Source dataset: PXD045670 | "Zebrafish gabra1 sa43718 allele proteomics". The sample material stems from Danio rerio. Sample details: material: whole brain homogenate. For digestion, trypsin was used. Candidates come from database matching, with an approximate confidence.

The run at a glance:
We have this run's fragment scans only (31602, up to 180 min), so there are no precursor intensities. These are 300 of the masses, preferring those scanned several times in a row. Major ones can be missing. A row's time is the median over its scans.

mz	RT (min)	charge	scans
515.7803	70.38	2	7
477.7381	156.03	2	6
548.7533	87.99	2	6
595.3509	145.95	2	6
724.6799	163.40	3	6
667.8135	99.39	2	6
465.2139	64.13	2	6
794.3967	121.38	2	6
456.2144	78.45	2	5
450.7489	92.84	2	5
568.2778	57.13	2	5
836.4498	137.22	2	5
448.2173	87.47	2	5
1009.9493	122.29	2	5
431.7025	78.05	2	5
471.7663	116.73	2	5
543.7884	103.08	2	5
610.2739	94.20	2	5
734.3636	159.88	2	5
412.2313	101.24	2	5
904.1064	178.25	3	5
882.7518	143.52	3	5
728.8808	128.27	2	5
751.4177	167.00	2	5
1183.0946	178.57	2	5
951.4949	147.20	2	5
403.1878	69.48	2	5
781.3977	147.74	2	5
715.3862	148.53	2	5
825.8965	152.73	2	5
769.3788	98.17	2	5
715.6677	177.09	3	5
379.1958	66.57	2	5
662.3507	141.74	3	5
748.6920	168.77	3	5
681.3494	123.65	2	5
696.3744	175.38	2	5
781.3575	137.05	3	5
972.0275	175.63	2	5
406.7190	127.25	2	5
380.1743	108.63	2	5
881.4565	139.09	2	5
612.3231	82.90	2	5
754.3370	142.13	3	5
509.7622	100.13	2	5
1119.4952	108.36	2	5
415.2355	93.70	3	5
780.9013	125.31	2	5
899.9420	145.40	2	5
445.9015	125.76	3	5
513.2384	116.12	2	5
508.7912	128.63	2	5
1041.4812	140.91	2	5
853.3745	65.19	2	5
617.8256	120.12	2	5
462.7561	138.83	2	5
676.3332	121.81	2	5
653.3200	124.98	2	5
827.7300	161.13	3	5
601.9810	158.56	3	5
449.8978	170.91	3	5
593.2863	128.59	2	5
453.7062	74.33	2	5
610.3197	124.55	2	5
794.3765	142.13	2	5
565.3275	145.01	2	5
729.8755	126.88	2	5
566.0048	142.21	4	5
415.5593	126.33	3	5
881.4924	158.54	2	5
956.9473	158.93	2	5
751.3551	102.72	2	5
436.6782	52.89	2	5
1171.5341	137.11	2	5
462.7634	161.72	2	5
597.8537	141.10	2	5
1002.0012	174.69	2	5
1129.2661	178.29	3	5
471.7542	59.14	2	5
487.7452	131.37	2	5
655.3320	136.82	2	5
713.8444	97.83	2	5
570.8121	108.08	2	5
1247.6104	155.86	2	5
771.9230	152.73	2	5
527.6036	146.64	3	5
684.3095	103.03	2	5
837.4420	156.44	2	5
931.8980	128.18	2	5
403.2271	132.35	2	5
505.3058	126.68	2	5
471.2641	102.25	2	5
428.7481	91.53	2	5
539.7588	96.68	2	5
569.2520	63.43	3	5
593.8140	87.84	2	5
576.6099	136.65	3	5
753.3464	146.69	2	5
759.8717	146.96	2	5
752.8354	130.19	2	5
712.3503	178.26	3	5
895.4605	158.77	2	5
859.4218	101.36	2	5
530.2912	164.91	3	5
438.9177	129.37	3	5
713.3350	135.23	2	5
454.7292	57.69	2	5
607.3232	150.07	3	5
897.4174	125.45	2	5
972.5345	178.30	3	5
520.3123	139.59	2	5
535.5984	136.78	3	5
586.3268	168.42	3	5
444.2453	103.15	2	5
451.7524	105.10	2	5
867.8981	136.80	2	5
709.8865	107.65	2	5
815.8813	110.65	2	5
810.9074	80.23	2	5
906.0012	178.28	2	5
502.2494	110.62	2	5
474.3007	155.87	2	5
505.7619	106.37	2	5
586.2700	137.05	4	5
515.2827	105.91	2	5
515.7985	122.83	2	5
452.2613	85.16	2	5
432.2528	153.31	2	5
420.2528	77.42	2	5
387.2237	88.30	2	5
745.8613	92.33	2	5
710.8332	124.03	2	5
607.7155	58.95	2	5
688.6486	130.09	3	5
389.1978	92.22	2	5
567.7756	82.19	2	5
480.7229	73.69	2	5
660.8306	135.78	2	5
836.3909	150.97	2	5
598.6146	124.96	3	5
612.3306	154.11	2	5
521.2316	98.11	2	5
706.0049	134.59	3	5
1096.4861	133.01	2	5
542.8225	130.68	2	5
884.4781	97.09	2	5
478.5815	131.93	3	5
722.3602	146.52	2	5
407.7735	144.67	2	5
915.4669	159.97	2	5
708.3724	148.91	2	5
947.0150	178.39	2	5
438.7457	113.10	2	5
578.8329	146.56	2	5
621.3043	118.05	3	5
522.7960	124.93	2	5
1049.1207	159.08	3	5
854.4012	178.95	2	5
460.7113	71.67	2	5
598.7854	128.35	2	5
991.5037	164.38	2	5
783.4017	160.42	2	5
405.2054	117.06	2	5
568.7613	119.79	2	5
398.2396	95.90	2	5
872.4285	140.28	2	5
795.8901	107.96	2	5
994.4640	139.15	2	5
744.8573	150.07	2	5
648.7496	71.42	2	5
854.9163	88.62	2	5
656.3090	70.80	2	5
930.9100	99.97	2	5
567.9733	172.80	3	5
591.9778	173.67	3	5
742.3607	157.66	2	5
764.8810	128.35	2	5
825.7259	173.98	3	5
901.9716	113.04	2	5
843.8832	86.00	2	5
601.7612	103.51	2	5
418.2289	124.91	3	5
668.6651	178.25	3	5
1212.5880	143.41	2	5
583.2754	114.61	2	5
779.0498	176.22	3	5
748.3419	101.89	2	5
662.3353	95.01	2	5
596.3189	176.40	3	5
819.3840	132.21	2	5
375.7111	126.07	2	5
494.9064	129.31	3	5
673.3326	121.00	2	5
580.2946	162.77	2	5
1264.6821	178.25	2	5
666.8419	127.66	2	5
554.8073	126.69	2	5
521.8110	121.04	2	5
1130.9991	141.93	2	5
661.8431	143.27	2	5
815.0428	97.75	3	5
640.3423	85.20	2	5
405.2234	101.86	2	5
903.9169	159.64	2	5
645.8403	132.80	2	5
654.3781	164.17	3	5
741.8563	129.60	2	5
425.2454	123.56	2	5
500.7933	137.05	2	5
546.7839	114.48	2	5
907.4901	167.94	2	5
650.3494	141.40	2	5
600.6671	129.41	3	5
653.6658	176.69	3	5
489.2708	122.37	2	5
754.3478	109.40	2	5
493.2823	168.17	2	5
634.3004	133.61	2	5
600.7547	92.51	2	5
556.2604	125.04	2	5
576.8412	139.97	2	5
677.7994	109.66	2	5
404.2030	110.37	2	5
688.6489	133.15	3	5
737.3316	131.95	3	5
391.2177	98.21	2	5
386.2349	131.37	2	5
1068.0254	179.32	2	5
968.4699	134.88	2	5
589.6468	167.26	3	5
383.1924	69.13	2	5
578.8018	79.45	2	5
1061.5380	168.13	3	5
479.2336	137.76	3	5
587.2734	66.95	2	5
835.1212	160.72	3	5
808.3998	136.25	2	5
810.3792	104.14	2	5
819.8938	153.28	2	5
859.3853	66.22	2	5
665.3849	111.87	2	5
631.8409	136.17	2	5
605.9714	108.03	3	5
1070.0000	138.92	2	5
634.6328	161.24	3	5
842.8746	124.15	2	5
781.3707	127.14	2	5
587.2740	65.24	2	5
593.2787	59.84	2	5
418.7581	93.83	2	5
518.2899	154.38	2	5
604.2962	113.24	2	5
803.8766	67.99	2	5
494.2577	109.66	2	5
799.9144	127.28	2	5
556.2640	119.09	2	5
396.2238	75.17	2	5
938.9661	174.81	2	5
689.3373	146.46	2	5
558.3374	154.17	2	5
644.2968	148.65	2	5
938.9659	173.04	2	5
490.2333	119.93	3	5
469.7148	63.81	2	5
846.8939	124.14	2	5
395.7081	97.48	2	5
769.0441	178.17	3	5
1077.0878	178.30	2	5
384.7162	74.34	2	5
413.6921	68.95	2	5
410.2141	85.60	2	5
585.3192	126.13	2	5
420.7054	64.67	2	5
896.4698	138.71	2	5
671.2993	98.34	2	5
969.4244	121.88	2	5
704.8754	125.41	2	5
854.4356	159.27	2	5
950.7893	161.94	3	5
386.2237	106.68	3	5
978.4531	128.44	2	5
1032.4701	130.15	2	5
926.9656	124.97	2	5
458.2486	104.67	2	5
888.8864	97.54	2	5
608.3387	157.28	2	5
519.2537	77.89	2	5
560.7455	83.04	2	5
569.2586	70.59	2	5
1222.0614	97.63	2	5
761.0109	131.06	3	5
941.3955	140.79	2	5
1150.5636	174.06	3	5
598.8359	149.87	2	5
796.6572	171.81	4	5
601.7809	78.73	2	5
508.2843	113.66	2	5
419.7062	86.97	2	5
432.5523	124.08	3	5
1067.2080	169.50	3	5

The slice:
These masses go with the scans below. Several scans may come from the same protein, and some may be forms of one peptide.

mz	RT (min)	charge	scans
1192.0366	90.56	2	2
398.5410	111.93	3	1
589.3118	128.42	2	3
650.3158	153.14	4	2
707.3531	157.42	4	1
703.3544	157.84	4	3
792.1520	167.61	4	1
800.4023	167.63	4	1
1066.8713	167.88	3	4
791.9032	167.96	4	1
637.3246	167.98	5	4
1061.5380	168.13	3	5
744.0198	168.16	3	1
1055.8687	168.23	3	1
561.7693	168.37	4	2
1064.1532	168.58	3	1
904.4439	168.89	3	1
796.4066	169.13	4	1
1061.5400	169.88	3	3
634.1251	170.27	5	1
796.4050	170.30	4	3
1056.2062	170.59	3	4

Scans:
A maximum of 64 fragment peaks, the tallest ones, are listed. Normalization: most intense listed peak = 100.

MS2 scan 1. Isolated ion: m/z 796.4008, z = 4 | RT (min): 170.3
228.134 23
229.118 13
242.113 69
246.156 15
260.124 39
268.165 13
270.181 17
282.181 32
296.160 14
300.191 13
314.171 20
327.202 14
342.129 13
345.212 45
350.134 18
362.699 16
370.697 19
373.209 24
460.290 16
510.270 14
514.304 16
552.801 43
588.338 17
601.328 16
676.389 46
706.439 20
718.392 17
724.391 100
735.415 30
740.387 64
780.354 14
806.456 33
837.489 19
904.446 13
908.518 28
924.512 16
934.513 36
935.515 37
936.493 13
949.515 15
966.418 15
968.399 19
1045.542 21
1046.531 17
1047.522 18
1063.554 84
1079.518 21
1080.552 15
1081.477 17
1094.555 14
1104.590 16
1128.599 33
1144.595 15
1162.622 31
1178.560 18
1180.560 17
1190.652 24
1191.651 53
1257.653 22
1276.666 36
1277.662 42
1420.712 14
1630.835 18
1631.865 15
Ion assignments:
314.171  y5++
724.391  y6
362.699  y6++
837.489  y7
908.518  y8
1128.599  y10
1257.653  y11
1420.712  y12
1630.835  y14
904.446  y25+++
260.124  b3
373.209  b4
242.113  b3-H2O
1047.522  b21-H2O++
345.212  a4
270.181  int(GIV)
282.181  int(ALP)
350.134  int(YEG)
Top hit: TTGIVLDSGDGVSHNVPIYEGYALPHAIMR, fairly confident, 90%
From: a variant or close relative of Actin, cytoplasmic 1 (actba, Q7ZVI7)
Likely co-fragmented peptide: EAINVEQAFQTIAR (2+), giving y2 246.156, y4 460.290, y6 735.415, y7 806.456, y8 934.513, y9 1063.554, y10 1162.622, y11 1276.666

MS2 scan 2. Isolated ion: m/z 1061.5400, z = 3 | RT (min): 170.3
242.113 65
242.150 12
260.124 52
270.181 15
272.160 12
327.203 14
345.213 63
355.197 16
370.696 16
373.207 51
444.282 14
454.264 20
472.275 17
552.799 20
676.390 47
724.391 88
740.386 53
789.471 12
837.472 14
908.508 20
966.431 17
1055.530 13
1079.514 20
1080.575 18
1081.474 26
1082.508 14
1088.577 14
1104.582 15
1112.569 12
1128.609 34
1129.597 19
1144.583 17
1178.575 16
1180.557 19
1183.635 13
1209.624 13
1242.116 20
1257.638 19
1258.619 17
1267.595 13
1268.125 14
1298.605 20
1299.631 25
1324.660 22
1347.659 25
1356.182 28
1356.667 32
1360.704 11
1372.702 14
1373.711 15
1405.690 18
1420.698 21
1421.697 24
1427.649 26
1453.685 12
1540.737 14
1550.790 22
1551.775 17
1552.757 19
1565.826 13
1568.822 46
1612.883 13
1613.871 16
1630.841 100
The same neutral mass as scan 1, at another charge and at about the same time. Shared peaks include that scan's b4, y6, y7, y8, y10, y11, y12 and y14.
Ion assignments:
724.391  y6
837.472  y7
908.508  y8
1128.609  y10
1257.638  y11
1420.698  y12
1630.841  y14
1112.569  y20++
1242.116  y23++
1299.631  y24++
1356.182  y25++
1405.690  y26++
260.124  b3
373.207  b4
472.275  b5
1453.685  b15
1552.757  b16
1347.659  y25-NH3++
242.113  b3-H2O
355.197  b4-H2O
454.264  b5-H2O
345.213  a4
444.282  a5
1055.530  p-H2O+++
270.181  int(GIV)
272.160  int(TGI)
1421.697  y12 M+1
Top hit: TTGIVLDSGDGVSHNVPIYEGYALPHAIMR, fairly confident, 90%
From: a variant or close relative of Actin, cytoplasmic 1 (actba, Q7ZVI7)

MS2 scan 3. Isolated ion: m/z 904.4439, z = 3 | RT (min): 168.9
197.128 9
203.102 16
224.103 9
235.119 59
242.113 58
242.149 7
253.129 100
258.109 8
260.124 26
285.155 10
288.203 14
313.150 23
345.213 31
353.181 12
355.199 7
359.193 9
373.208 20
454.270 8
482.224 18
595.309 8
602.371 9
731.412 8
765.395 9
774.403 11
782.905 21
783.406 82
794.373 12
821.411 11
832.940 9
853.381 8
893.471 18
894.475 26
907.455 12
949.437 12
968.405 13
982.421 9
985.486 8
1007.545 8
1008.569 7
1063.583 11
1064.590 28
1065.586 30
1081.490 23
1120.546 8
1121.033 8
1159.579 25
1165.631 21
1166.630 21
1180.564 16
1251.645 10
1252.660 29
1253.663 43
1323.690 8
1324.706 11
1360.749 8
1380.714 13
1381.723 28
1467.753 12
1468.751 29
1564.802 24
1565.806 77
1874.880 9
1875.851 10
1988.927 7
Against scan 1, the neutral mass is about 471.26 Da lighter. Shared peaks include scan 1's b3 and b4. Shifted by that mass: scan 1's y6 to 253.129 (y2 here), y12 to 949.437 (y8 here), y14 to 1159.579 (y10 here).
Ion assignments:
253.129  y2
949.437  y8
1159.579  y10
203.102  b2
260.124  b3
373.208  b4
235.119  y2-H2O
242.113  b3-H2O
355.199  b4-H2O
454.270  b5-H2O
345.213  a4
Top hit: TTGIVLDSGDGVSHNVPIYEGYALPH, fairly confident, 90%
From: a variant or close relative of Actin, cytoplasmic 1 (actba, Q7ZVI7)

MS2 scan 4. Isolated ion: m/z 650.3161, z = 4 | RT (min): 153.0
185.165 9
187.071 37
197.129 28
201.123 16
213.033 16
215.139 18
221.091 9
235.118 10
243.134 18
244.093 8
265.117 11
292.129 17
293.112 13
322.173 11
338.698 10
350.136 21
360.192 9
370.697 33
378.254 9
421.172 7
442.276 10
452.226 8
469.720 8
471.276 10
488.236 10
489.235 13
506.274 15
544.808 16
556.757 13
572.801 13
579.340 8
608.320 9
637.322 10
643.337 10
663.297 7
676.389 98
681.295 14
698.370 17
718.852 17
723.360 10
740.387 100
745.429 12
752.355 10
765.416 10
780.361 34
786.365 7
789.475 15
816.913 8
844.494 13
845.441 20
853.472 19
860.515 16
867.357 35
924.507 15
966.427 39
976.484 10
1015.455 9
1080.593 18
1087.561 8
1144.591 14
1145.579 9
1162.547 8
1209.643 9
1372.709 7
Ion assignments:
506.274  y4
643.337  y5
322.173  y5++
740.387  y6
370.697  y6++
853.472  y7
924.507  y8
1087.561  y9
1144.591  y10
572.801  y10++
637.322  y11++
718.852  y12++
816.913  y14++
187.071  b2
244.093  b3
867.357  b9
966.427  b10
1162.547  b12
442.276  y4-CH4SO
676.389  y6-CH4SO
723.360  y6-NH3
338.698  y6-CH4SO++
789.475  y7-CH4SO
860.515  y8-CH4SO
1080.593  y10-CH4SO
1209.643  y11-CH4SO
292.129  int(GYA)
350.136  int(YEG)
360.192  int(PVY)
421.172  int(EGYA)
452.226  int(VTHN)
489.235  int(PVYE)
Top hit: DAGDGVTHNVPVYEGYALPHAIM(+15.99)R, confident, 99%
From: a variant or close relative of Actin, cytoplasmic 1 (actba, Q7ZVI7)

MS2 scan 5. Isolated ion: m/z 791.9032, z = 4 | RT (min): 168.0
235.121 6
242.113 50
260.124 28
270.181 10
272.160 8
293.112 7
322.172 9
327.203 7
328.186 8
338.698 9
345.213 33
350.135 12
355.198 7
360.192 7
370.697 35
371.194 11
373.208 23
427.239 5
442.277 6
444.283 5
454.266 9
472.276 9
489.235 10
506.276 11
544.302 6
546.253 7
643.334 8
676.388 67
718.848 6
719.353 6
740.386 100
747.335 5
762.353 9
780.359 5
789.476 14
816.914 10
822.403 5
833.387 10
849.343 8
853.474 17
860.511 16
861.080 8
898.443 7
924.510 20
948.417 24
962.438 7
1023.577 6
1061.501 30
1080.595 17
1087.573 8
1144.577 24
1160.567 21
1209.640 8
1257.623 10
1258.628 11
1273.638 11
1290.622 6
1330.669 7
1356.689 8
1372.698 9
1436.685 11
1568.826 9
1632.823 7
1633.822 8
Ion assignments:
506.276  y4
643.334  y5
322.172  y5++
740.386  y6
370.697  y6++
853.474  y7
427.239  y7++
924.510  y8
1087.573  y9
1273.638  y11
718.848  y12++
1632.823  y14
816.914  y14++
1290.622  y24++
898.443  y25+++
260.124  b3
373.208  b4
472.276  b5
442.277  y4-CH4SO
676.388  y6-CH4SO
338.698  y6-CH4SO++
789.476  y7-CH4SO
860.511  y8-CH4SO
1023.577  y9-CH4SO
1080.595  y10-CH4SO
1209.640  y11-CH4SO
1372.698  y12-CH4SO
1568.826  y14-CH4SO
242.113  b3-H2O
355.198  b4-H2O
454.266  b5-H2O
345.213  a4
444.283  a5
235.121  int(PH)
270.181  int(GIV)
272.160  int(TGI)
293.112  int(YE)
350.135  int(YEG)
360.192  int(PVY)
489.235  int(PVYE)
546.253  int(PVYEG)
719.353  y12++ M+1
1633.822  y14 M+1
Top hit: TTGIVLD(-18.01)AGDGVTHNVPVYEGYALPHAIM(+15.99)R, doubtful, 30% or TTGIVLDAGD(-18.01)GVTHNVPVYEGYALPHAIM(+15.99)R, doubtful, 30% or TTGIVLDAGDGVT(-18.01)HNVPVYEGYALPHAIM(+15.99)R, doubtful, 20% or other, doubtful, 20%
The peaks do not settle the modification site.
From: a variant or close relative of Actin, cytoplasmic 1 (actba, Q7ZVI7)

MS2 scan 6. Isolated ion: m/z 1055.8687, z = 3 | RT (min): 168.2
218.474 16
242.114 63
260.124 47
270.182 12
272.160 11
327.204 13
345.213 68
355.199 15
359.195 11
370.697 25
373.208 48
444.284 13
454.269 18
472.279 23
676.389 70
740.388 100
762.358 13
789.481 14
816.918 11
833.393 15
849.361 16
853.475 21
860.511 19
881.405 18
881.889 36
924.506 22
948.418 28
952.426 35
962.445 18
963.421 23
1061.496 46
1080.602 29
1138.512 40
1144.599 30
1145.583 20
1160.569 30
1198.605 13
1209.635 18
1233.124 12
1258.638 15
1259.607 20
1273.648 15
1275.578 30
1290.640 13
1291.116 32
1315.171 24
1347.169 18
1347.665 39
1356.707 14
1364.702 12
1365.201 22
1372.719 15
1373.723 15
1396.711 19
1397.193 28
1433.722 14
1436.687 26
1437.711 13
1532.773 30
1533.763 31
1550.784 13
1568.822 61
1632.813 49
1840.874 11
Ion assignments:
740.388  y6
370.697  y6++
853.475  y7
924.506  y8
1144.599  y10
1273.648  y11
1436.687  y12
1632.813  y14
816.918  y14++
1291.116  y24++
1347.665  y25++
1397.193  y26++
1532.773  y29++
260.124  b3
373.208  b4
472.279  b5
1533.763  b16
676.389  y6-CH4SO
789.481  y7-CH4SO
860.511  y8-CH4SO
1080.602  y10-CH4SO
1209.635  y11-CH4SO
1568.822  y14-CH4SO
1160.569  y21-H2O++
1365.201  y26-CH4SO++
242.114  b3-H2O
355.199  b4-H2O
454.269  b5-H2O
345.213  a4
444.284  a5
270.182  int(GIV)
272.160  int(TGI)
Top hit: TTGIVLDAGDGVTHN(-17.03)VPVYEGYALPHAIM(+15.99)R, doubtful, 30% or TTGIVLDAGDGVTHN(-17.03)VPVYEGYALP(+15.99)HAIMR, doubtful, 5% or other, leaning, 65%
The peaks do not settle the modification site.
From: a variant or close relative of Actin, cytoplasmic 1 (actba, Q7ZVI7), if the peptide is right

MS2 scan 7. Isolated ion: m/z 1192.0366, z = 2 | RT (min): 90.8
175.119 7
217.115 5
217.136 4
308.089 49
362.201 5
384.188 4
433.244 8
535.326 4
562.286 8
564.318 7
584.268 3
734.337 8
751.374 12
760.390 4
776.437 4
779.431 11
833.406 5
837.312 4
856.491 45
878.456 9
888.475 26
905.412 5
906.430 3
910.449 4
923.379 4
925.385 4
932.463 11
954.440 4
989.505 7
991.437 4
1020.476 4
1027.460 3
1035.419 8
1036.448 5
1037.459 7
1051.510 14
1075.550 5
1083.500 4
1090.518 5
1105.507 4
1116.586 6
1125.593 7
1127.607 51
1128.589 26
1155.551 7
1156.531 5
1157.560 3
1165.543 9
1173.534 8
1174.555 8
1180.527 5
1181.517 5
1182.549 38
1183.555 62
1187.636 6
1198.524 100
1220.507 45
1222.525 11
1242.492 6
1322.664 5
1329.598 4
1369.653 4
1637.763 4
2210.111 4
Ion assignments:
362.201  y3
433.244  y4
562.286  y5
734.337  y7
833.406  y8
1083.500  y10
1198.524  y11
1180.527  y11-H2O
Top hit: HQGVM(+15.99)VGM(+15.99)GQKDSYVGDEAQSK, fairly confident, 90%
From: Actin, cytoplasmic 1 (actba, Q7ZVI7) (or a close relative)

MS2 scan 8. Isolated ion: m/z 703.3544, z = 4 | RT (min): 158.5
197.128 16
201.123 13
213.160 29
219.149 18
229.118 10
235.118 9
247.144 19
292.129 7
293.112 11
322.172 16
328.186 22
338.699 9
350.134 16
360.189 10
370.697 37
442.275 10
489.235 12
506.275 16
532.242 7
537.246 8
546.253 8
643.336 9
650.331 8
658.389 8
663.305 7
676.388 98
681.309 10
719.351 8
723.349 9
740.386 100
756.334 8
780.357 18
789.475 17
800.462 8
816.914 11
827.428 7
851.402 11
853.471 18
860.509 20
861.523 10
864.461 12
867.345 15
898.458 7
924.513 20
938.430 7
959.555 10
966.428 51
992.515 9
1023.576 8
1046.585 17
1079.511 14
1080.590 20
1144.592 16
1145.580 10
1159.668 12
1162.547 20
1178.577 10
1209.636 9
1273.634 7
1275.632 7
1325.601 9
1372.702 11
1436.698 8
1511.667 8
Against scan 4, the neutral mass is about 212.15 Da heavier. Shared peaks include scan 4's y5, y5++, y6, y6++, y7, y8, y10 and y14++. Shifted by that mass: that scan's b9 to 1079.511 (b11 here), b10 to 1178.577 (b12 here).
Ion assignments:
506.275  y4
643.336  y5
322.172  y5++
740.386  y6
370.697  y6++
853.471  y7
924.513  y8
1144.592  y10
1273.634  y11
1436.698  y12
816.914  y14++
213.160  b2
328.186  b3
1079.511  b11
1178.577  b12
1275.632  b13
442.275  y4-CH4SO
676.388  y6-CH4SO
338.699  y6-CH4SO++
789.475  y7-CH4SO
860.509  y8-CH4SO
1023.576  y9-CH4SO
1080.590  y10-CH4SO
1209.636  y11-CH4SO
1372.702  y12-CH4SO
292.129  int(GYA)
350.134  int(YEG)
360.189  int(PVY)
489.235  int(PVYE)
546.253  int(PVYEG)
Top hit: VLDAGDGVTHNVPVYEGYALPHAIM(+15.99)R, confident, 99%
From: a variant or close relative of Actin, cytoplasmic 1 (actba, Q7ZVI7)

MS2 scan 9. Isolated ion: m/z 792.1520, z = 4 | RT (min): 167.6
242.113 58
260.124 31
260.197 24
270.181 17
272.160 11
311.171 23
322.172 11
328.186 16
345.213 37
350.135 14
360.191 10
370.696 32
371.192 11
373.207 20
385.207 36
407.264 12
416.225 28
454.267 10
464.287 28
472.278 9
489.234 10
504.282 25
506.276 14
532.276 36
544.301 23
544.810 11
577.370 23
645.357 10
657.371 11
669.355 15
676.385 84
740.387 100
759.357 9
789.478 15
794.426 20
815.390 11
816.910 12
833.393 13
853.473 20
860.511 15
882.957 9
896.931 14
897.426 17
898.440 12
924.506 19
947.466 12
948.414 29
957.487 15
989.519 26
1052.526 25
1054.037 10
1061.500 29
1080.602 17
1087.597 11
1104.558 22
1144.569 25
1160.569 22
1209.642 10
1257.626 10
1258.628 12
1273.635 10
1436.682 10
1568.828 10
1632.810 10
Ion assignments:
506.276  y4
322.172  y5++
740.387  y6
370.696  y6++
853.473  y7
924.506  y8
1273.635  y11
1632.810  y14
816.910  y14++
260.124  b3
373.207  b4
472.278  b5
676.385  y6-CH4SO
860.511  y8-CH4SO
1209.642  y11-CH4SO
1568.828  y14-CH4SO
1160.569  y21-H2O++
242.113  b3-H2O
454.267  b5-H2O
345.213  a4
270.181  int(GIV)
272.160  int(TGI)
328.186  int(VLD)
350.135  int(YEG)
360.191  int(PVY)
489.234  int(PVYE)
Top hit: TTGIVLDAGDGVTHN(-17.03)VPVYEGYALPHAIM(+15.99)R, doubtful, 30% or other, leaning, 70%
From: a variant or close relative of Actin, cytoplasmic 1 (actba, Q7ZVI7), if the peptide is right

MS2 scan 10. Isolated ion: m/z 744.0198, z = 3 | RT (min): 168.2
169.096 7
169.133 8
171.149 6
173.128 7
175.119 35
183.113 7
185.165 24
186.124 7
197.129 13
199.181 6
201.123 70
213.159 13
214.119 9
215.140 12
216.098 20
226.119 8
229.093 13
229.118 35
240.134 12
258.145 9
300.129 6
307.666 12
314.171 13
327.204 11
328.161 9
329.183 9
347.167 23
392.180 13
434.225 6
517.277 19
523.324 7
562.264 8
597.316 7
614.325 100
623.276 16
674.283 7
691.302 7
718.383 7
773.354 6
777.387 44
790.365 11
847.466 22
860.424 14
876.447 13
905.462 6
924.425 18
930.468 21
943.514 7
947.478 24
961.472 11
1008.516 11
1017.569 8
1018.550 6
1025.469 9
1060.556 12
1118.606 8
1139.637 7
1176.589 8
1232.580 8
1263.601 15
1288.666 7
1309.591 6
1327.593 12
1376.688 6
Ion assignments:
175.119  y1
347.167  y3
517.277  y5
614.325  y6
307.666  y6++
777.387  y7
924.425  y8
1025.469  y9
1327.593  y13
229.118  b2
392.180  b3
691.302  b6
790.365  b7
860.424  y8-CH4SO
961.472  y9-CH4SO
1263.601  y13-CH4SO
1309.591  y13-H2O
674.283  b6-NH3
201.123  a2
185.165  int(VL-CO)
186.124  int(NV-CO)
213.159  int(VL)
214.119  int(NV)
216.098  int(GGT)
229.093  int(NN)
240.134  int(LSG-H2O)
258.145  int(LSG)
300.129  int(ANN)
327.204  int(NVL)
328.161  int(NNV)
Top hit: DLYANNVLSGGTTM(+15.99)YPGIGDR, confident, 99%
From: a variant or close relative of Actin, cytoplasmic 1 (actba, Q7ZVI7)

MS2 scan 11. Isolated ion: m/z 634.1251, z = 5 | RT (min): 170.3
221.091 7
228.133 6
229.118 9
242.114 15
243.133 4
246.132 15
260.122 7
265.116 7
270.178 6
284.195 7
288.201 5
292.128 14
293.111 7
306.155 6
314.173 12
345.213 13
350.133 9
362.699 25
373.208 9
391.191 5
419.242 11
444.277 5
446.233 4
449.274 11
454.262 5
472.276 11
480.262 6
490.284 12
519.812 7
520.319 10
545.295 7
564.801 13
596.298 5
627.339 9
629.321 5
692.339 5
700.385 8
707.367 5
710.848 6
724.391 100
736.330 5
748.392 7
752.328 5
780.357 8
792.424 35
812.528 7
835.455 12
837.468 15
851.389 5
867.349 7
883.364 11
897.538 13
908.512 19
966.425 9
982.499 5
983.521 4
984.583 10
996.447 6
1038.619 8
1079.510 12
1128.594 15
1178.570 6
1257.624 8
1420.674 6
Ion assignments:
306.155  y2
419.242  y3
490.284  y4
627.339  y5
314.173  y5++
724.391  y6
362.699  y6++
837.468  y7
908.512  y8
1128.594  y10
564.801  y10++
1257.624  y11
629.321  y11++
710.848  y12++
260.122  b3
373.208  b4
472.276  b5
700.385  b7
707.367  y6-NH3
242.114  b3-H2O
454.262  b5-H2O
345.213  a4
444.277  a5
221.091  int(GY)
229.118  int(LD)
265.116  int(YE-CO)
270.178  int(GIV)
292.128  int(GYA)
293.111  int(YE)
350.133  int(YEG)
Top hit: TTGIVLDAGDGVTHNVPVYEGYALPHAIMR, fairly confident, 90%
From: a variant or close relative of Actin, cytoplasmic 1 (actba, Q7ZVI7)

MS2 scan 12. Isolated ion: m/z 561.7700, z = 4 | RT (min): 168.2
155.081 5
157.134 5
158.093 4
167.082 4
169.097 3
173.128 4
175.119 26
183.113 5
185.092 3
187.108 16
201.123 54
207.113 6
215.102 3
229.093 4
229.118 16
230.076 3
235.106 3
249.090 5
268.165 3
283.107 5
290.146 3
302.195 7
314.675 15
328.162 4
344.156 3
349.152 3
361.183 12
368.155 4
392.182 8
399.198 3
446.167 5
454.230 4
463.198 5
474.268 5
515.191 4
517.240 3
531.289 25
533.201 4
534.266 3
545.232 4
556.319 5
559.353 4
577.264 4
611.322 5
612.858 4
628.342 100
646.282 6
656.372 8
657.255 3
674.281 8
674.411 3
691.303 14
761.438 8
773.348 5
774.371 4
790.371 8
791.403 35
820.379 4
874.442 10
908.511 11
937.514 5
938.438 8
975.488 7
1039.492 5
Ion assignments:
175.119  y1
290.146  y2
361.183  y3
474.268  y4
531.289  y5
628.342  y6
314.675  y6++
791.403  y7
938.438  y8
1039.492  y9
229.118  b2
392.182  b3
577.264  b5
691.303  b6
790.371  b7
158.093  y1-NH3
344.156  y3-NH3
774.371  y7-NH3
874.442  y8-CH4SO
975.488  y9-CH4SO
674.281  b6-NH3
773.348  b7-NH3
201.123  a2
155.081  int(PG)
207.113  int(YA-CO)
229.093  int(NN)
235.106  int(YA)
249.090  int(TM(+15.99))
268.165  int(PGI)
328.162  int(NNV)
349.152  int(YAN)
399.198  int(ANNV)
454.230  int(PGIAD)
Top hit: DLYANNVLSGGTTM(+15.99)YPGIADR, confident, 99%
From: a variant or close relative of Actin, cytoplasmic 1 (actba, Q7ZVI7)

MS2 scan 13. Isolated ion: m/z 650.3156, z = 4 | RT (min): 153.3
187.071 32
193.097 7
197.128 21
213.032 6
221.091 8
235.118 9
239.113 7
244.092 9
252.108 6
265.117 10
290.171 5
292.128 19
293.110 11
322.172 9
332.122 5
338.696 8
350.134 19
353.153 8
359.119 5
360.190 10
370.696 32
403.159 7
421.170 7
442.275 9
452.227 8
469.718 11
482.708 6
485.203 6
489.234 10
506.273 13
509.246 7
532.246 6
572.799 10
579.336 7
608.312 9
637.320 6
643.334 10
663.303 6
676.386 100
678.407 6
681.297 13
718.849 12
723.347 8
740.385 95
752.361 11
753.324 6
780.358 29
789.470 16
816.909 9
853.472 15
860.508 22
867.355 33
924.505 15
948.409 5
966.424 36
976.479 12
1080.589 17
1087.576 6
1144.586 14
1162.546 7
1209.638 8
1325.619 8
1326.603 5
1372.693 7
Same precursor as scan 4 and at about the same time. Recurring here: scan 4's y7, y8, y9, y10, y10++, y11++, y12++ and y14++.
Ion assignments:
506.273  y4
643.334  y5
322.172  y5++
740.385  y6
370.696  y6++
853.472  y7
924.505  y8
1087.576  y9
1144.586  y10
572.799  y10++
637.320  y11++
718.849  y12++
816.909  y14++
187.071  b2
244.092  b3
359.119  b4
753.324  b8
867.355  b9
966.424  b10
532.246  b11++
1162.546  b12
1325.619  b13
663.303  b13++
442.275  y4-CH4SO
579.336  y5-CH4SO
290.171  y5-CH4SO++
676.386  y6-CH4SO
338.696  y6-CH4SO++
789.470  y7-CH4SO
860.508  y8-CH4SO
1080.589  y10-CH4SO
1209.638  y11-CH4SO
1372.693  y12-CH4SO
948.409  b10-H2O
193.097  int(GY-CO)
197.128  int(VP)
221.091  int(GY)
235.118  int(PH)
239.113  int(TH)
252.108  int(HN)
265.117  int(YE-CO)
292.128  int(GYA)
293.110  int(YE)
332.122  int(YEG-H2O)
350.134  int(YEG)
353.153  int(THN)
360.190  int(PVY)
421.170  int(EGYA)
452.227  int(VTHN)
489.234  int(PVYE)
Top hit: DAGDGVTHNVPVYEGYALPHAIM(+15.99)R, confident, 99%
From: a variant or close relative of Actin, cytoplasmic 1 (actba, Q7ZVI7)

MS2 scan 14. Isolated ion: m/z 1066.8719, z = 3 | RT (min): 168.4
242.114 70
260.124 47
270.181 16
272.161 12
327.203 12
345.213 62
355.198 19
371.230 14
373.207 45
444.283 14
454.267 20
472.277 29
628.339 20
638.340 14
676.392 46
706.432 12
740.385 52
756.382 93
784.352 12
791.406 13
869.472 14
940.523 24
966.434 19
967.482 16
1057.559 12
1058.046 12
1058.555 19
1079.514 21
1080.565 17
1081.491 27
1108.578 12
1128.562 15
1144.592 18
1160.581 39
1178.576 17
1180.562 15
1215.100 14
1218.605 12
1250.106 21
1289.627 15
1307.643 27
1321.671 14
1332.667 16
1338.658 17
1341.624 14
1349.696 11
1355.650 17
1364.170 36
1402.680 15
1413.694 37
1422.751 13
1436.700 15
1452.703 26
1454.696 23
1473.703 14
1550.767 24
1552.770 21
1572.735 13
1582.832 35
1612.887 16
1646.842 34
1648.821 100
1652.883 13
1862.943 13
Relative to scan 2, the neutral mass is about 16.00 Da heavier. Recurring here: that scan's b3, b4, b5 and b16. Moved by the same mass, divided by the ion's charge: that scan's y6 to 740.385, y10 to 1144.592, y12 to 1436.700, y14 to 1646.842, y23++ to 1250.106.
Ion assignments:
740.385  y6
1144.592  y10
1436.700  y12
1646.842  y14
1250.106  y23++
1307.643  y24++
1364.170  y25++
1413.694  y26++
260.124  b3
373.207  b4
472.277  b5
1552.770  b16
676.392  y6-CH4SO
1582.832  y14-CH4SO
1355.650  y25-NH3++
242.114  b3-H2O
355.198  b4-H2O
454.267  b5-H2O
1338.658  b26-NH3++
345.213  a4
444.283  a5
270.181  int(GIV)
272.161  int(TGI)
371.230  int(TGIV)
Top hit: TTGIVLDSGDGVSHNVPIYEGYALPHAIM(+15.99)R, fairly confident, 90%
From: a variant or close relative of Actin, cytoplasmic 1 (actba, Q7ZVI7)

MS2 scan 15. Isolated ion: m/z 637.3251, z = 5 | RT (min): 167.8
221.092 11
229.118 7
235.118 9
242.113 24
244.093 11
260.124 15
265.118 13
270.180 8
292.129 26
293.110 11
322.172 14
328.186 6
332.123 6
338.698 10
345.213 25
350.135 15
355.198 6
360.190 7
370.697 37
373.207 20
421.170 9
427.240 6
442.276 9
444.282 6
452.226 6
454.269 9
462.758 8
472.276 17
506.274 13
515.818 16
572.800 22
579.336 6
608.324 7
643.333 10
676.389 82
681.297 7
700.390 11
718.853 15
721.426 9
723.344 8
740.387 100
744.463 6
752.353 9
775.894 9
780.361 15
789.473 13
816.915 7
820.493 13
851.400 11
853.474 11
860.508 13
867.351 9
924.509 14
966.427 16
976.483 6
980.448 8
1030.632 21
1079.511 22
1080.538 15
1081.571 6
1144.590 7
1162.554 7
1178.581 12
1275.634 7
Compared with scan 11, the neutral mass is about 16.00 Da heavier. The peaks in common include scan 11's b3, b4, b5 and b7. Shifted by that mass, divided by the ion's charge: that scan's y4 to 506.274, y5 to 643.333, y5++ to 322.172, y6 to 740.387, y6++ to 370.697.
Ion assignments:
506.274  y4
643.333  y5
322.172  y5++
740.387  y6
370.697  y6++
853.474  y7
427.240  y7++
924.509  y8
462.758  y8++
1144.590  y10
572.800  y10++
718.853  y12++
816.915  y14++
260.124  b3
373.207  b4
472.276  b5
700.390  b7
775.894  b16++
442.276  y4-CH4SO
579.336  y5-CH4SO
676.389  y6-CH4SO
338.698  y6-CH4SO++
789.473  y7-CH4SO
860.508  y8-CH4SO
242.113  b3-H2O
355.198  b4-H2O
454.269  b5-H2O
345.213  a4
444.282  a5
221.092  int(GY)
229.118  int(LD)
235.118  int(PH)
244.093  int(DAG)
270.180  int(GIV)
292.129  int(GYA)
328.186  int(VLD)
332.123  int(YEG-H2O)
350.135  int(YEG)
360.190  int(PVY)
421.170  int(EGYA)
452.226  int(VTHN)
Top hit: TTGIVLDAGDGVTHNVPVYEGYALPHAIM(+15.99)R, fairly confident, 90%
From: a variant or close relative of Actin, cytoplasmic 1 (actba, Q7ZVI7)

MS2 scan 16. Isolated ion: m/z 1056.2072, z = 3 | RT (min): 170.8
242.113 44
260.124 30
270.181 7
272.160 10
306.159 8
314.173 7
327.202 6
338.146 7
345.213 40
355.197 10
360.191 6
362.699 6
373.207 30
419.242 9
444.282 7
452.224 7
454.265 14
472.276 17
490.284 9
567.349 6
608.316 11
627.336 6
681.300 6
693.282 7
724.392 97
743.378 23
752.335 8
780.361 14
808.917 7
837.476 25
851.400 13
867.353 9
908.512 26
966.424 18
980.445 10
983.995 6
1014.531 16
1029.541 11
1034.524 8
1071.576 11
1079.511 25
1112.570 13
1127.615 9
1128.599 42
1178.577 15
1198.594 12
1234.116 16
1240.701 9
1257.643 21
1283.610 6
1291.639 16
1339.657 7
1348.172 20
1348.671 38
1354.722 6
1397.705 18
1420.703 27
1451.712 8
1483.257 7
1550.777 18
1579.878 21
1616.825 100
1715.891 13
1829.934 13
The same neutral mass as scan 11, at another charge and at about the same time. Recurring here: scan 11's y5, y5++, y6, y6++, y7, y8, y10 and y11.
Ion assignments:
306.159  y2
419.242  y3
490.284  y4
627.336  y5
314.173  y5++
724.392  y6
362.699  y6++
837.476  y7
908.512  y8
1071.576  y9
1128.599  y10
1257.643  y11
1420.703  y12
1616.825  y14
808.917  y14++
1715.891  y15
1829.934  y16
983.995  y17++
1034.524  y18++
1112.570  y20++
1198.594  y22++
1234.116  y23++
1348.172  y25++
1397.705  y26++
260.124  b3
373.207  b4
472.276  b5
1451.712  b15
1550.777  b16
1339.657  y25-NH3++
242.113  b3-H2O
355.197  b4-H2O
454.265  b5-H2O
567.349  b6-H2O
345.213  a4
444.282  a5
270.181  int(GIV)
272.160  int(TGI)
360.191  int(PVY)
452.224  int(VTHN)
1348.671  y25++ M+1
Top hit: TTGIVLDAGDGVTHNVPVYEGYALPHAIMR, confident, 99%
From: a variant or close relative of Actin, cytoplasmic 1 (actba, Q7ZVI7)

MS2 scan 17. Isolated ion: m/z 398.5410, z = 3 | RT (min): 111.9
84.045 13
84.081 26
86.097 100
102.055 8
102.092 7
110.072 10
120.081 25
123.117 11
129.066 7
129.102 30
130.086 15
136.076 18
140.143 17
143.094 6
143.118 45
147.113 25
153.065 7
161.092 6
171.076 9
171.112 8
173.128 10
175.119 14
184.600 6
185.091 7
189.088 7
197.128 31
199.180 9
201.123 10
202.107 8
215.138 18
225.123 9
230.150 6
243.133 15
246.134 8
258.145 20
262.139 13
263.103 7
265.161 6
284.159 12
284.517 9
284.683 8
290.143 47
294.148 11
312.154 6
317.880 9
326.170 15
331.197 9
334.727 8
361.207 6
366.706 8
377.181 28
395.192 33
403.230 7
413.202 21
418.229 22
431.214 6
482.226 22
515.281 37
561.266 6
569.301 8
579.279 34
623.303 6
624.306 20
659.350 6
Ion assignments:
147.113  y1
294.148  y2
395.192  y3
482.226  y4
579.279  y5
290.143  y5++
243.133  b2
431.214  b4
129.102  y1-H2O
130.086  y1-NH3
230.150  y2-CH4SO
331.197  y3-CH4SO
377.181  y3-H2O
418.229  y4-CH4SO
515.281  y5-CH4SO
561.266  y5-H2O
258.145  y5-CH4SO++
225.123  b2-H2O
326.170  b3-H2O
413.202  b4-H2O
102.055  a1
215.138  a2
161.092  int(TS-CO)
171.076  int(TS-H2O)
173.128  int(SL-CO)
185.091  int(PS)
189.088  int(TS)
201.123  int(SL)
84.045  immonium E-H2O
84.081  immonium K-NH3
86.097  immonium L/I
Top hit: EITSLAPSTM(+15.99)K, confident, 99%
From: Actin, cytoplasmic 1 (actba, Q7ZVI7) (or a close relative)

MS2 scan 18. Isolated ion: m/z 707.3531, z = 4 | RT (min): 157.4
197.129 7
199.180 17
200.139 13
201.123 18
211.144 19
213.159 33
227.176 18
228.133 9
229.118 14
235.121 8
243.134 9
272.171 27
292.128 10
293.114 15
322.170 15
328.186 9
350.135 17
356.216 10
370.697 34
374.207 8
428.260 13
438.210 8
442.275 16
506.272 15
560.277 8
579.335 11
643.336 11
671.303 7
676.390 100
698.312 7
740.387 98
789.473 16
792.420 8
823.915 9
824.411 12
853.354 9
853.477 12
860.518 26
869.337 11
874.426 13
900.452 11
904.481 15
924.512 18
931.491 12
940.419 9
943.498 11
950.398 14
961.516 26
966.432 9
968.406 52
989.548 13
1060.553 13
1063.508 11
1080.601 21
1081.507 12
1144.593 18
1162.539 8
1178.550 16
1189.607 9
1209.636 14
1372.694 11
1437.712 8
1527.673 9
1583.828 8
Ion assignments:
506.272  y4
643.336  y5
322.170  y5++
740.387  y6
370.697  y6++
853.477  y7
924.512  y8
1144.593  y10
823.915  y14++
213.159  b2
328.186  b3
1081.507  b11
442.275  y4-CH4SO
579.335  y5-CH4SO
676.390  y6-CH4SO
789.473  y7-CH4SO
1080.601  y10-CH4SO
1209.636  y11-CH4SO
1162.539  b12-H2O
1372.694  b14-H2O
292.128  int(GYA)
350.135  int(YEG)
374.207  int(PIY)
438.210  int(VSHN)
824.411  y14++ M+1
Top hit: VLDSGDGVSHNVPIYEGYALPHAIM(+15.99)R, fairly confident, 90%
From: a variant or close relative of Actin, cytoplasmic 1 (actba, Q7ZVI7)

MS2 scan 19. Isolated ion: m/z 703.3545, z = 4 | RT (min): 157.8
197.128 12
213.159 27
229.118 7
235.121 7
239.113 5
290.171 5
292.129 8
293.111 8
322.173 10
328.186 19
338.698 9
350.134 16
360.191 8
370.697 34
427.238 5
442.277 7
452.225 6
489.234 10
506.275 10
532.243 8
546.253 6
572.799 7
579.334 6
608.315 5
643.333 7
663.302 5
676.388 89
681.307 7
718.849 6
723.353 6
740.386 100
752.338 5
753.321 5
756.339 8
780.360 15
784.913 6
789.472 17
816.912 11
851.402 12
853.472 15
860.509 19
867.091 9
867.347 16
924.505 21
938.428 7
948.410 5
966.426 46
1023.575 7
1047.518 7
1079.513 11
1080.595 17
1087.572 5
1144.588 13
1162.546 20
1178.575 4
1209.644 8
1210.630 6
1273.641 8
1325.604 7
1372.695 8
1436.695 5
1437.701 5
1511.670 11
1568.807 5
Same precursor as scan 8. Recurring here: that scan's y6, y6++, y7, y8, y10, y11, y12 and y14++.
Ion assignments:
506.275  y4
643.333  y5
322.173  y5++
740.386  y6
370.697  y6++
853.472  y7
427.238  y7++
924.505  y8
1087.572  y9
1144.588  y10
572.799  y10++
1273.641  y11
1436.695  y12
718.849  y12++
816.912  y14++
213.159  b2
328.186  b3
1079.513  b11
1178.575  b12
442.277  y4-CH4SO
579.334  y5-CH4SO
290.171  y5-CH4SO++
676.388  y6-CH4SO
723.353  y6-NH3
338.698  y6-CH4SO++
789.472  y7-CH4SO
860.509  y8-CH4SO
1023.575  y9-CH4SO
1080.595  y10-CH4SO
1372.695  y12-CH4SO
784.913  y14-CH4SO++
292.129  int(GYA)
350.134  int(YEG)
360.191  int(PVY)
452.225  int(VTHN)
489.234  int(PVYE)
546.253  int(PVYEG)
1437.701  y12 M+1
Top hit: VLDAGDGVTHNVPVYEGYALPHAIM(+15.99)R, confident, 99%
From: a variant or close relative of Actin, cytoplasmic 1 (actba, Q7ZVI7)

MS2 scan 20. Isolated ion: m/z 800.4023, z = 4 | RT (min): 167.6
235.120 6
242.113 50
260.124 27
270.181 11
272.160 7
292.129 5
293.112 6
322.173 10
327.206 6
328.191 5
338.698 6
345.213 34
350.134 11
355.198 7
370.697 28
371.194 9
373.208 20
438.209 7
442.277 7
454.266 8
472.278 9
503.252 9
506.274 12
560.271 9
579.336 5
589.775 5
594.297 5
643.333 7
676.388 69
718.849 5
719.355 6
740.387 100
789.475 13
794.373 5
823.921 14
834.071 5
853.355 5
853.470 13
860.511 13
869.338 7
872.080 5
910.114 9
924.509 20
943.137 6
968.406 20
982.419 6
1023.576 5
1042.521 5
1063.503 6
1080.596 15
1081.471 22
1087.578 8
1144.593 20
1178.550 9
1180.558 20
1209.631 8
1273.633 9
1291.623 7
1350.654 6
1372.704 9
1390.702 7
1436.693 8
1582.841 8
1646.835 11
Same neutral mass as scan 14, in a different charge state. Shared peaks include scan 14's b3, b4, b5, y6, y10, y12 and y14.
Ion assignments:
506.274  y4
643.333  y5
322.173  y5++
740.387  y6
370.697  y6++
853.470  y7
924.509  y8
1087.578  y9
1144.593  y10
1273.633  y11
1436.693  y12
718.849  y12++
1646.835  y14
823.921  y14++
1042.521  y18++
872.080  y24+++
260.124  b3
373.208  b4
472.278  b5
442.277  y4-CH4SO
579.336  y5-CH4SO
676.388  y6-CH4SO
338.698  y6-CH4SO++
789.475  y7-CH4SO
860.511  y8-CH4SO
1023.576  y9-CH4SO
1080.596  y10-CH4SO
1209.631  y11-CH4SO
1372.704  y12-CH4SO
1582.841  y14-CH4SO
242.113  b3-H2O
355.198  b4-H2O
454.266  b5-H2O
345.213  a4
235.120  int(PH)
270.181  int(GIV)
272.160  int(TGI)
292.129  int(GYA)
293.112  int(YE)
350.134  int(YEG)
438.209  int(VSHN)
503.252  int(PIYE)
560.271  int(PIYEG)
719.355  y12++ M+1
Top hit: TTGIVLDSGDGVSHNVPIYEGYALPHAIM(+15.99)R, confident, 99%
From: a variant or close relative of Actin, cytoplasmic 1 (actba, Q7ZVI7)

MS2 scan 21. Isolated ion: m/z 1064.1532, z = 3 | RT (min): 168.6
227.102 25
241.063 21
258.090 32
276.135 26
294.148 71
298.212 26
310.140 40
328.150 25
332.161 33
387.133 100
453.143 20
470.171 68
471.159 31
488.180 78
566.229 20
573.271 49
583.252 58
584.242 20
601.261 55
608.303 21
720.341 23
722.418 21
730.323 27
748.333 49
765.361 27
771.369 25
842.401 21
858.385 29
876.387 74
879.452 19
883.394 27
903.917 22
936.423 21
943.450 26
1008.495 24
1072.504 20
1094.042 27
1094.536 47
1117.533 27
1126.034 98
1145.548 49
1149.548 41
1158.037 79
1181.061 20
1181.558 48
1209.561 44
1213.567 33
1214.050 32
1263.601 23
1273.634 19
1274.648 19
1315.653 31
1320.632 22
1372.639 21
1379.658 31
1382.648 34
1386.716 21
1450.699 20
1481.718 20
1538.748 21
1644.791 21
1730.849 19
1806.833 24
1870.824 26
Ion assignments:
294.148  y2
608.303  y5
771.369  y6
842.401  y7
943.450  y8
1072.504  y9
1209.561  y10
1379.658  y12
1450.699  y13
1870.824  y17
1158.037  y21++
258.090  b2
387.133  b3
488.180  b4
601.261  b5
748.333  b6
876.387  b7
1320.632  b11
276.135  y2-H2O
879.452  y8-CH4SO
1008.495  y9-CH4SO
1315.653  y12-CH4SO
1806.833  y17-CH4SO
1126.034  y21-CH4SO++
470.171  b4-H2O
583.252  b5-H2O
730.323  b6-H2O
858.385  b7-H2O
573.271  a5
720.341  a6
227.102  int(PE)
310.140  int(PET-H2O)
328.150  int(PET)
332.161  int(PSF)
Top hit: C(+57.02)PETLFQPSFIGM(+15.99)ESAGIHETAYNSIM(+15.99)K, confident, 99%
From: a variant or close relative of Actin, cytoplasmic 1 (actba, Q7ZVI7)

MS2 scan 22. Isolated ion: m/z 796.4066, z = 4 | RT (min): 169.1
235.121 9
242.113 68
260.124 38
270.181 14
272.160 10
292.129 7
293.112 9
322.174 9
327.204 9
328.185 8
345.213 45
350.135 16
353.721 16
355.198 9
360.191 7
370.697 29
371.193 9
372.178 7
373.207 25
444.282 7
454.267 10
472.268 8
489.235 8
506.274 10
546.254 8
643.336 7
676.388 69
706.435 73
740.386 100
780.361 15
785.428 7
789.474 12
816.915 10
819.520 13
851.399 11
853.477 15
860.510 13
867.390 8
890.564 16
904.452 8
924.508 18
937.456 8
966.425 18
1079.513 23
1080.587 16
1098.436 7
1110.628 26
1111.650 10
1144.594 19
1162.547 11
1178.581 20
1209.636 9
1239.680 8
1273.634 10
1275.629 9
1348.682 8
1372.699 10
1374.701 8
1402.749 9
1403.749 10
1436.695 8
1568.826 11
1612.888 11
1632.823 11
The same neutral mass as scan 15, at another charge. Shared peaks include that scan's y5, y5++, y6, y6++, y7, y8, y10 and y14++.
Ion assignments:
506.274  y4
643.336  y5
322.174  y5++
740.386  y6
370.697  y6++
853.477  y7
924.508  y8
1144.594  y10
1273.634  y11
1436.695  y12
1632.823  y14
816.915  y14++
904.452  y25+++
937.456  y26+++
260.124  b3
373.207  b4
1374.701  b27++
676.388  y6-CH4SO
789.474  y7-CH4SO
860.510  y8-CH4SO
1080.587  y10-CH4SO
1209.636  y11-CH4SO
1372.699  y12-CH4SO
1568.826  y14-CH4SO
242.113  b3-H2O
355.198  b4-H2O
454.267  b5-H2O
345.213  a4
235.121  int(PH)
270.181  int(GIV)
272.160  int(TGI)
292.129  int(GYA)
293.112  int(YE)
328.185  int(VLD)
350.135  int(YEG)
360.191  int(PVY)
489.235  int(PVYE)
546.254  int(PVYEG)
Top hit: TTGIVLDAGDGVTHNVPVYEGYALPHAIM(+15.99)R, fairly confident, 90%
From: a variant or close relative of Actin, cytoplasmic 1 (actba, Q7ZVI7)

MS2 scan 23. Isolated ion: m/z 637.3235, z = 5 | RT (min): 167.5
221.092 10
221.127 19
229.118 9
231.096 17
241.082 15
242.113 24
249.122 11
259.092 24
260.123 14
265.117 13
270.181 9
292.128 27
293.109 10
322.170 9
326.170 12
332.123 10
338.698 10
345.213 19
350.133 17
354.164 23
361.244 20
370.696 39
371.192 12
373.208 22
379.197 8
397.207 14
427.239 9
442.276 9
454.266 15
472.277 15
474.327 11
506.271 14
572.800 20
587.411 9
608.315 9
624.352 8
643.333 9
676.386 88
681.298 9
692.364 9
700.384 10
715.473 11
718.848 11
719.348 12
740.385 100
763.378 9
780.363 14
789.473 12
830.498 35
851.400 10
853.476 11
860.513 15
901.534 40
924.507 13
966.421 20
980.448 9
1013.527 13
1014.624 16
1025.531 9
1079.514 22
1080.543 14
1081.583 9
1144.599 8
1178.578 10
The same precursor as scan 15 and at about the same time. Recurring here: that scan's y6, y6++, y7, y7++, y8, y10, y10++ and y12++.
Ion assignments:
506.271  y4
643.333  y5
322.170  y5++
740.385  y6
370.696  y6++
853.476  y7
427.239  y7++
924.507  y8
1144.599  y10
572.800  y10++
718.848  y12++
260.123  b3
373.208  b4
472.277  b5
700.384  b7
442.276  y4-CH4SO
676.386  y6-CH4SO
338.698  y6-CH4SO++
789.473  y7-CH4SO
860.513  y8-CH4SO
242.113  b3-H2O
454.266  b5-H2O
345.213  a4
270.181  int(GIV)
292.128  int(GYA)
332.123  int(YEG-H2O)
350.133  int(YEG)
719.348  y12++ M+1
Top hit: TTGIVLDAGDGVTHNVPVYEGYALPHAIM(+15.99)R, fairly confident, 90%
From: a variant or close relative of Actin, cytoplasmic 1 (actba, Q7ZVI7)
Likely co-fragmented peptide: EELADQLLTLK (2+), giving b2 259.092, y3 361.244, y4 474.327, y5 587.411, y6 715.473, y7 830.498, y8 901.534, y9 1014.624

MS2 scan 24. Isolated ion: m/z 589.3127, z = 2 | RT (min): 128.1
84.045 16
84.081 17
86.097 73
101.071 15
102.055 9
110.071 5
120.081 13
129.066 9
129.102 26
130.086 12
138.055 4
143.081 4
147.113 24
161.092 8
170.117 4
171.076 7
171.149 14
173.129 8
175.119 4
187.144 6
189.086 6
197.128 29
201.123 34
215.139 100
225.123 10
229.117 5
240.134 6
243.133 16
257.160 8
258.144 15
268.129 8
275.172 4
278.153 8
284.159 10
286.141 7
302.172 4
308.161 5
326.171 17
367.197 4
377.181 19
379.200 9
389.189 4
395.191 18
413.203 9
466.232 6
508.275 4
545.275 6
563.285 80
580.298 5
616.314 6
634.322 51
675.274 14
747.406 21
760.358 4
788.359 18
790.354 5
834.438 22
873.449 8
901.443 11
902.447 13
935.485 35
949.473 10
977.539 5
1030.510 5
Relative to scan 17, this peptide measures about 15.99 Da lighter. Shared peaks include that scan's b2 and y1. Shifted by that mass: scan 17's y2 to 278.153, y3 to 379.200, y4 to 466.232, y5 to 563.285.
Ion assignments:
147.113  y1
278.153  y2
379.200  y3
466.232  y4
563.285  y5
634.322  y6
747.406  y7
834.438  y8
935.485  y9
243.133  b2
129.102  y1-H2O
130.086  y1-NH3
545.275  y5-H2O
616.314  y6-H2O
225.123  b2-H2O
326.171  b3-H2O
413.203  b4-H2O
102.055  a1
215.139  a2
580.298  p-H2O++
161.092  int(TS-CO)
171.076  int(TS-H2O)
173.129  int(SL-CO)
189.086  int(TS)
201.123  int(SL)
268.129  int(PST-H2O)
284.159  int(ITS-H2O)
286.141  int(PST)
302.172  int(ITS)
84.045  immonium E-H2O
84.081  immonium K-NH3
86.097  immonium L/I
Top hit: EITSLAPSTMK, confident, 99%
From: Actin, cytoplasmic 1 (actba, Q7ZVI7) (or a close relative)

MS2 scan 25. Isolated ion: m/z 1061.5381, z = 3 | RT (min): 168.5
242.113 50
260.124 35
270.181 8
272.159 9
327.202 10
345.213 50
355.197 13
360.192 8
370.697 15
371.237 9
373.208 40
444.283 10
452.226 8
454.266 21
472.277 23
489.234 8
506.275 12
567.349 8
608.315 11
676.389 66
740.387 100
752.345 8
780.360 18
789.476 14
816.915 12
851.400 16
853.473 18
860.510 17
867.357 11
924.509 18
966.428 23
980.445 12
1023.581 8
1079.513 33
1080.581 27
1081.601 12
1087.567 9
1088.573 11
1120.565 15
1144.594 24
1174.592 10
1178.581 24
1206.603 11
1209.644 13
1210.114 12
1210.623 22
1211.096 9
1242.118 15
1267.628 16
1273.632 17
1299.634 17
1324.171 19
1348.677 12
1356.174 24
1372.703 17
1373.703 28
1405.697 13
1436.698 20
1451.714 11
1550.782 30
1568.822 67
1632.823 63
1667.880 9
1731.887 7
Same neutral mass as scan 15, at another charge. Shared peaks include scan 15's b5, y4, y6, y6++, y7, y8, y10 and y14++.
Ion assignments:
506.275  y4
740.387  y6
370.697  y6++
853.473  y7
924.509  y8
1087.567  y9
1144.594  y10
1273.632  y11
1436.698  y12
1632.823  y14
816.915  y14++
1731.887  y15
1120.565  y20++
1206.603  y22++
1242.118  y23++
1299.634  y24++
1356.174  y25++
1405.697  y26++
260.124  b3
373.208  b4
472.277  b5
1451.714  b15
1550.782  b16
676.389  y6-CH4SO
789.476  y7-CH4SO
860.510  y8-CH4SO
1209.644  y11-CH4SO
1372.703  y12-CH4SO
1568.822  y14-CH4SO
1667.880  y15-CH4SO
1088.573  y20-CH4SO++
1174.592  y22-CH4SO++
1210.114  y23-CH4SO++
1267.628  y24-CH4SO++
1324.171  y25-CH4SO++
1373.703  y26-CH4SO++
242.113  b3-H2O
355.197  b4-H2O
454.266  b5-H2O
567.349  b6-H2O
345.213  a4
444.283  a5
270.181  int(GIV)
272.159  int(TGI)
360.192  int(PVY)
452.226  int(VTHN)
489.234  int(PVYE)
1210.623  y23-CH4SO++ M+1
Top hit: TTGIVLDAGDGVTHNVPVYEGYALPHAIM(+15.99)R, confident, 99%
From: a variant or close relative of Actin, cytoplasmic 1 (actba, Q7ZVI7)

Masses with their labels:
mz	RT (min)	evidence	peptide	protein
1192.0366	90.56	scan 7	HQGVM(+15.99)VGM(+15.99)GQKDSYVGDEAQSK	actba (or a close relative)
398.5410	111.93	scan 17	EITSLAPSTM(+15.99)K	actba (or a close relative)
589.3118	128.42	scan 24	EITSLAPSTMK	actba (or a close relative)
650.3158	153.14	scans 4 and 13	DAGDGVTHNVPVYEGYALPHAIM(+15.99)R	a variant or close relative of actba
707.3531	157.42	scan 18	VLDSGDGVSHNVPIYEGYALPHAIM(+15.99)R	a variant or close relative of actba
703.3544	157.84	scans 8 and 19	VLDAGDGVTHNVPVYEGYALPHAIM(+15.99)R	a variant or close relative of actba
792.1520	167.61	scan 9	TTGIVLDAGDGVTHN(-17.03)VPVYEGYALPHAIM(+15.99)R (only a guess)	a variant or close relative of actba, if the peptide is right
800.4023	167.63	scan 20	TTGIVLDSGDGVSHNVPIYEGYALPHAIM(+15.99)R	a variant or close relative of actba
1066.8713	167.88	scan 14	TTGIVLDSGDGVSHNVPIYEGYALPHAIM(+15.99)R	a variant or close relative of actba
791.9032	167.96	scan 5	TTGIVLD(-18.01)AGDGVTHNVPVYEGYALPHAIM(+15.99)R (site uncertain)	a variant or close relative of actba
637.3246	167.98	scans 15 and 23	TTGIVLDAGDGVTHNVPVYEGYALPHAIM(+15.99)R	a variant or close relative of actba
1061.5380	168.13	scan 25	TTGIVLDAGDGVTHNVPVYEGYALPHAIM(+15.99)R	a variant or close relative of actba
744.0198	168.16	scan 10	DLYANNVLSGGTTM(+15.99)YPGIGDR	a variant or close relative of actba
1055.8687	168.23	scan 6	TTGIVLDAGDGVTHN(-17.03)VPVYEGYALPHAIM(+15.99)R (only a guess)	a variant or close relative of actba, if the peptide is right
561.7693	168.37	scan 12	DLYANNVLSGGTTM(+15.99)YPGIADR	a variant or close relative of actba
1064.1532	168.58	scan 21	C(+57.02)PETLFQPSFIGM(+15.99)ESAGIHETAYNSIM(+15.99)K	a variant or close relative of actba
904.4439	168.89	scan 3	TTGIVLDSGDGVSHNVPIYEGYALPH	a variant or close relative of actba
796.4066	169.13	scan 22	TTGIVLDAGDGVTHNVPVYEGYALPHAIM(+15.99)R	a variant or close relative of actba
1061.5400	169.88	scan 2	TTGIVLDSGDGVSHNVPIYEGYALPHAIMR	a variant or close relative of actba
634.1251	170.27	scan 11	TTGIVLDAGDGVTHNVPVYEGYALPHAIMR	a variant or close relative of actba
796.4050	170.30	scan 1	TTGIVLDSGDGVSHNVPIYEGYALPHAIMR	a variant or close relative of actba
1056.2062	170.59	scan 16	TTGIVLDAGDGVTHNVPVYEGYALPHAIMR	a variant or close relative of actba

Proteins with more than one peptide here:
- Scans 1, 2, 3, 4, 5, 7, 8, 10, 11, 12, 13, 14, 15, 16, 17, 18, 19, 20, 21, 22, 23, 24 and 25: 11 peptides of Actin, cytoplasmic 1 (actba, Q7ZVI7) or of its close relatives. Scans 6 and 9 may belong here too.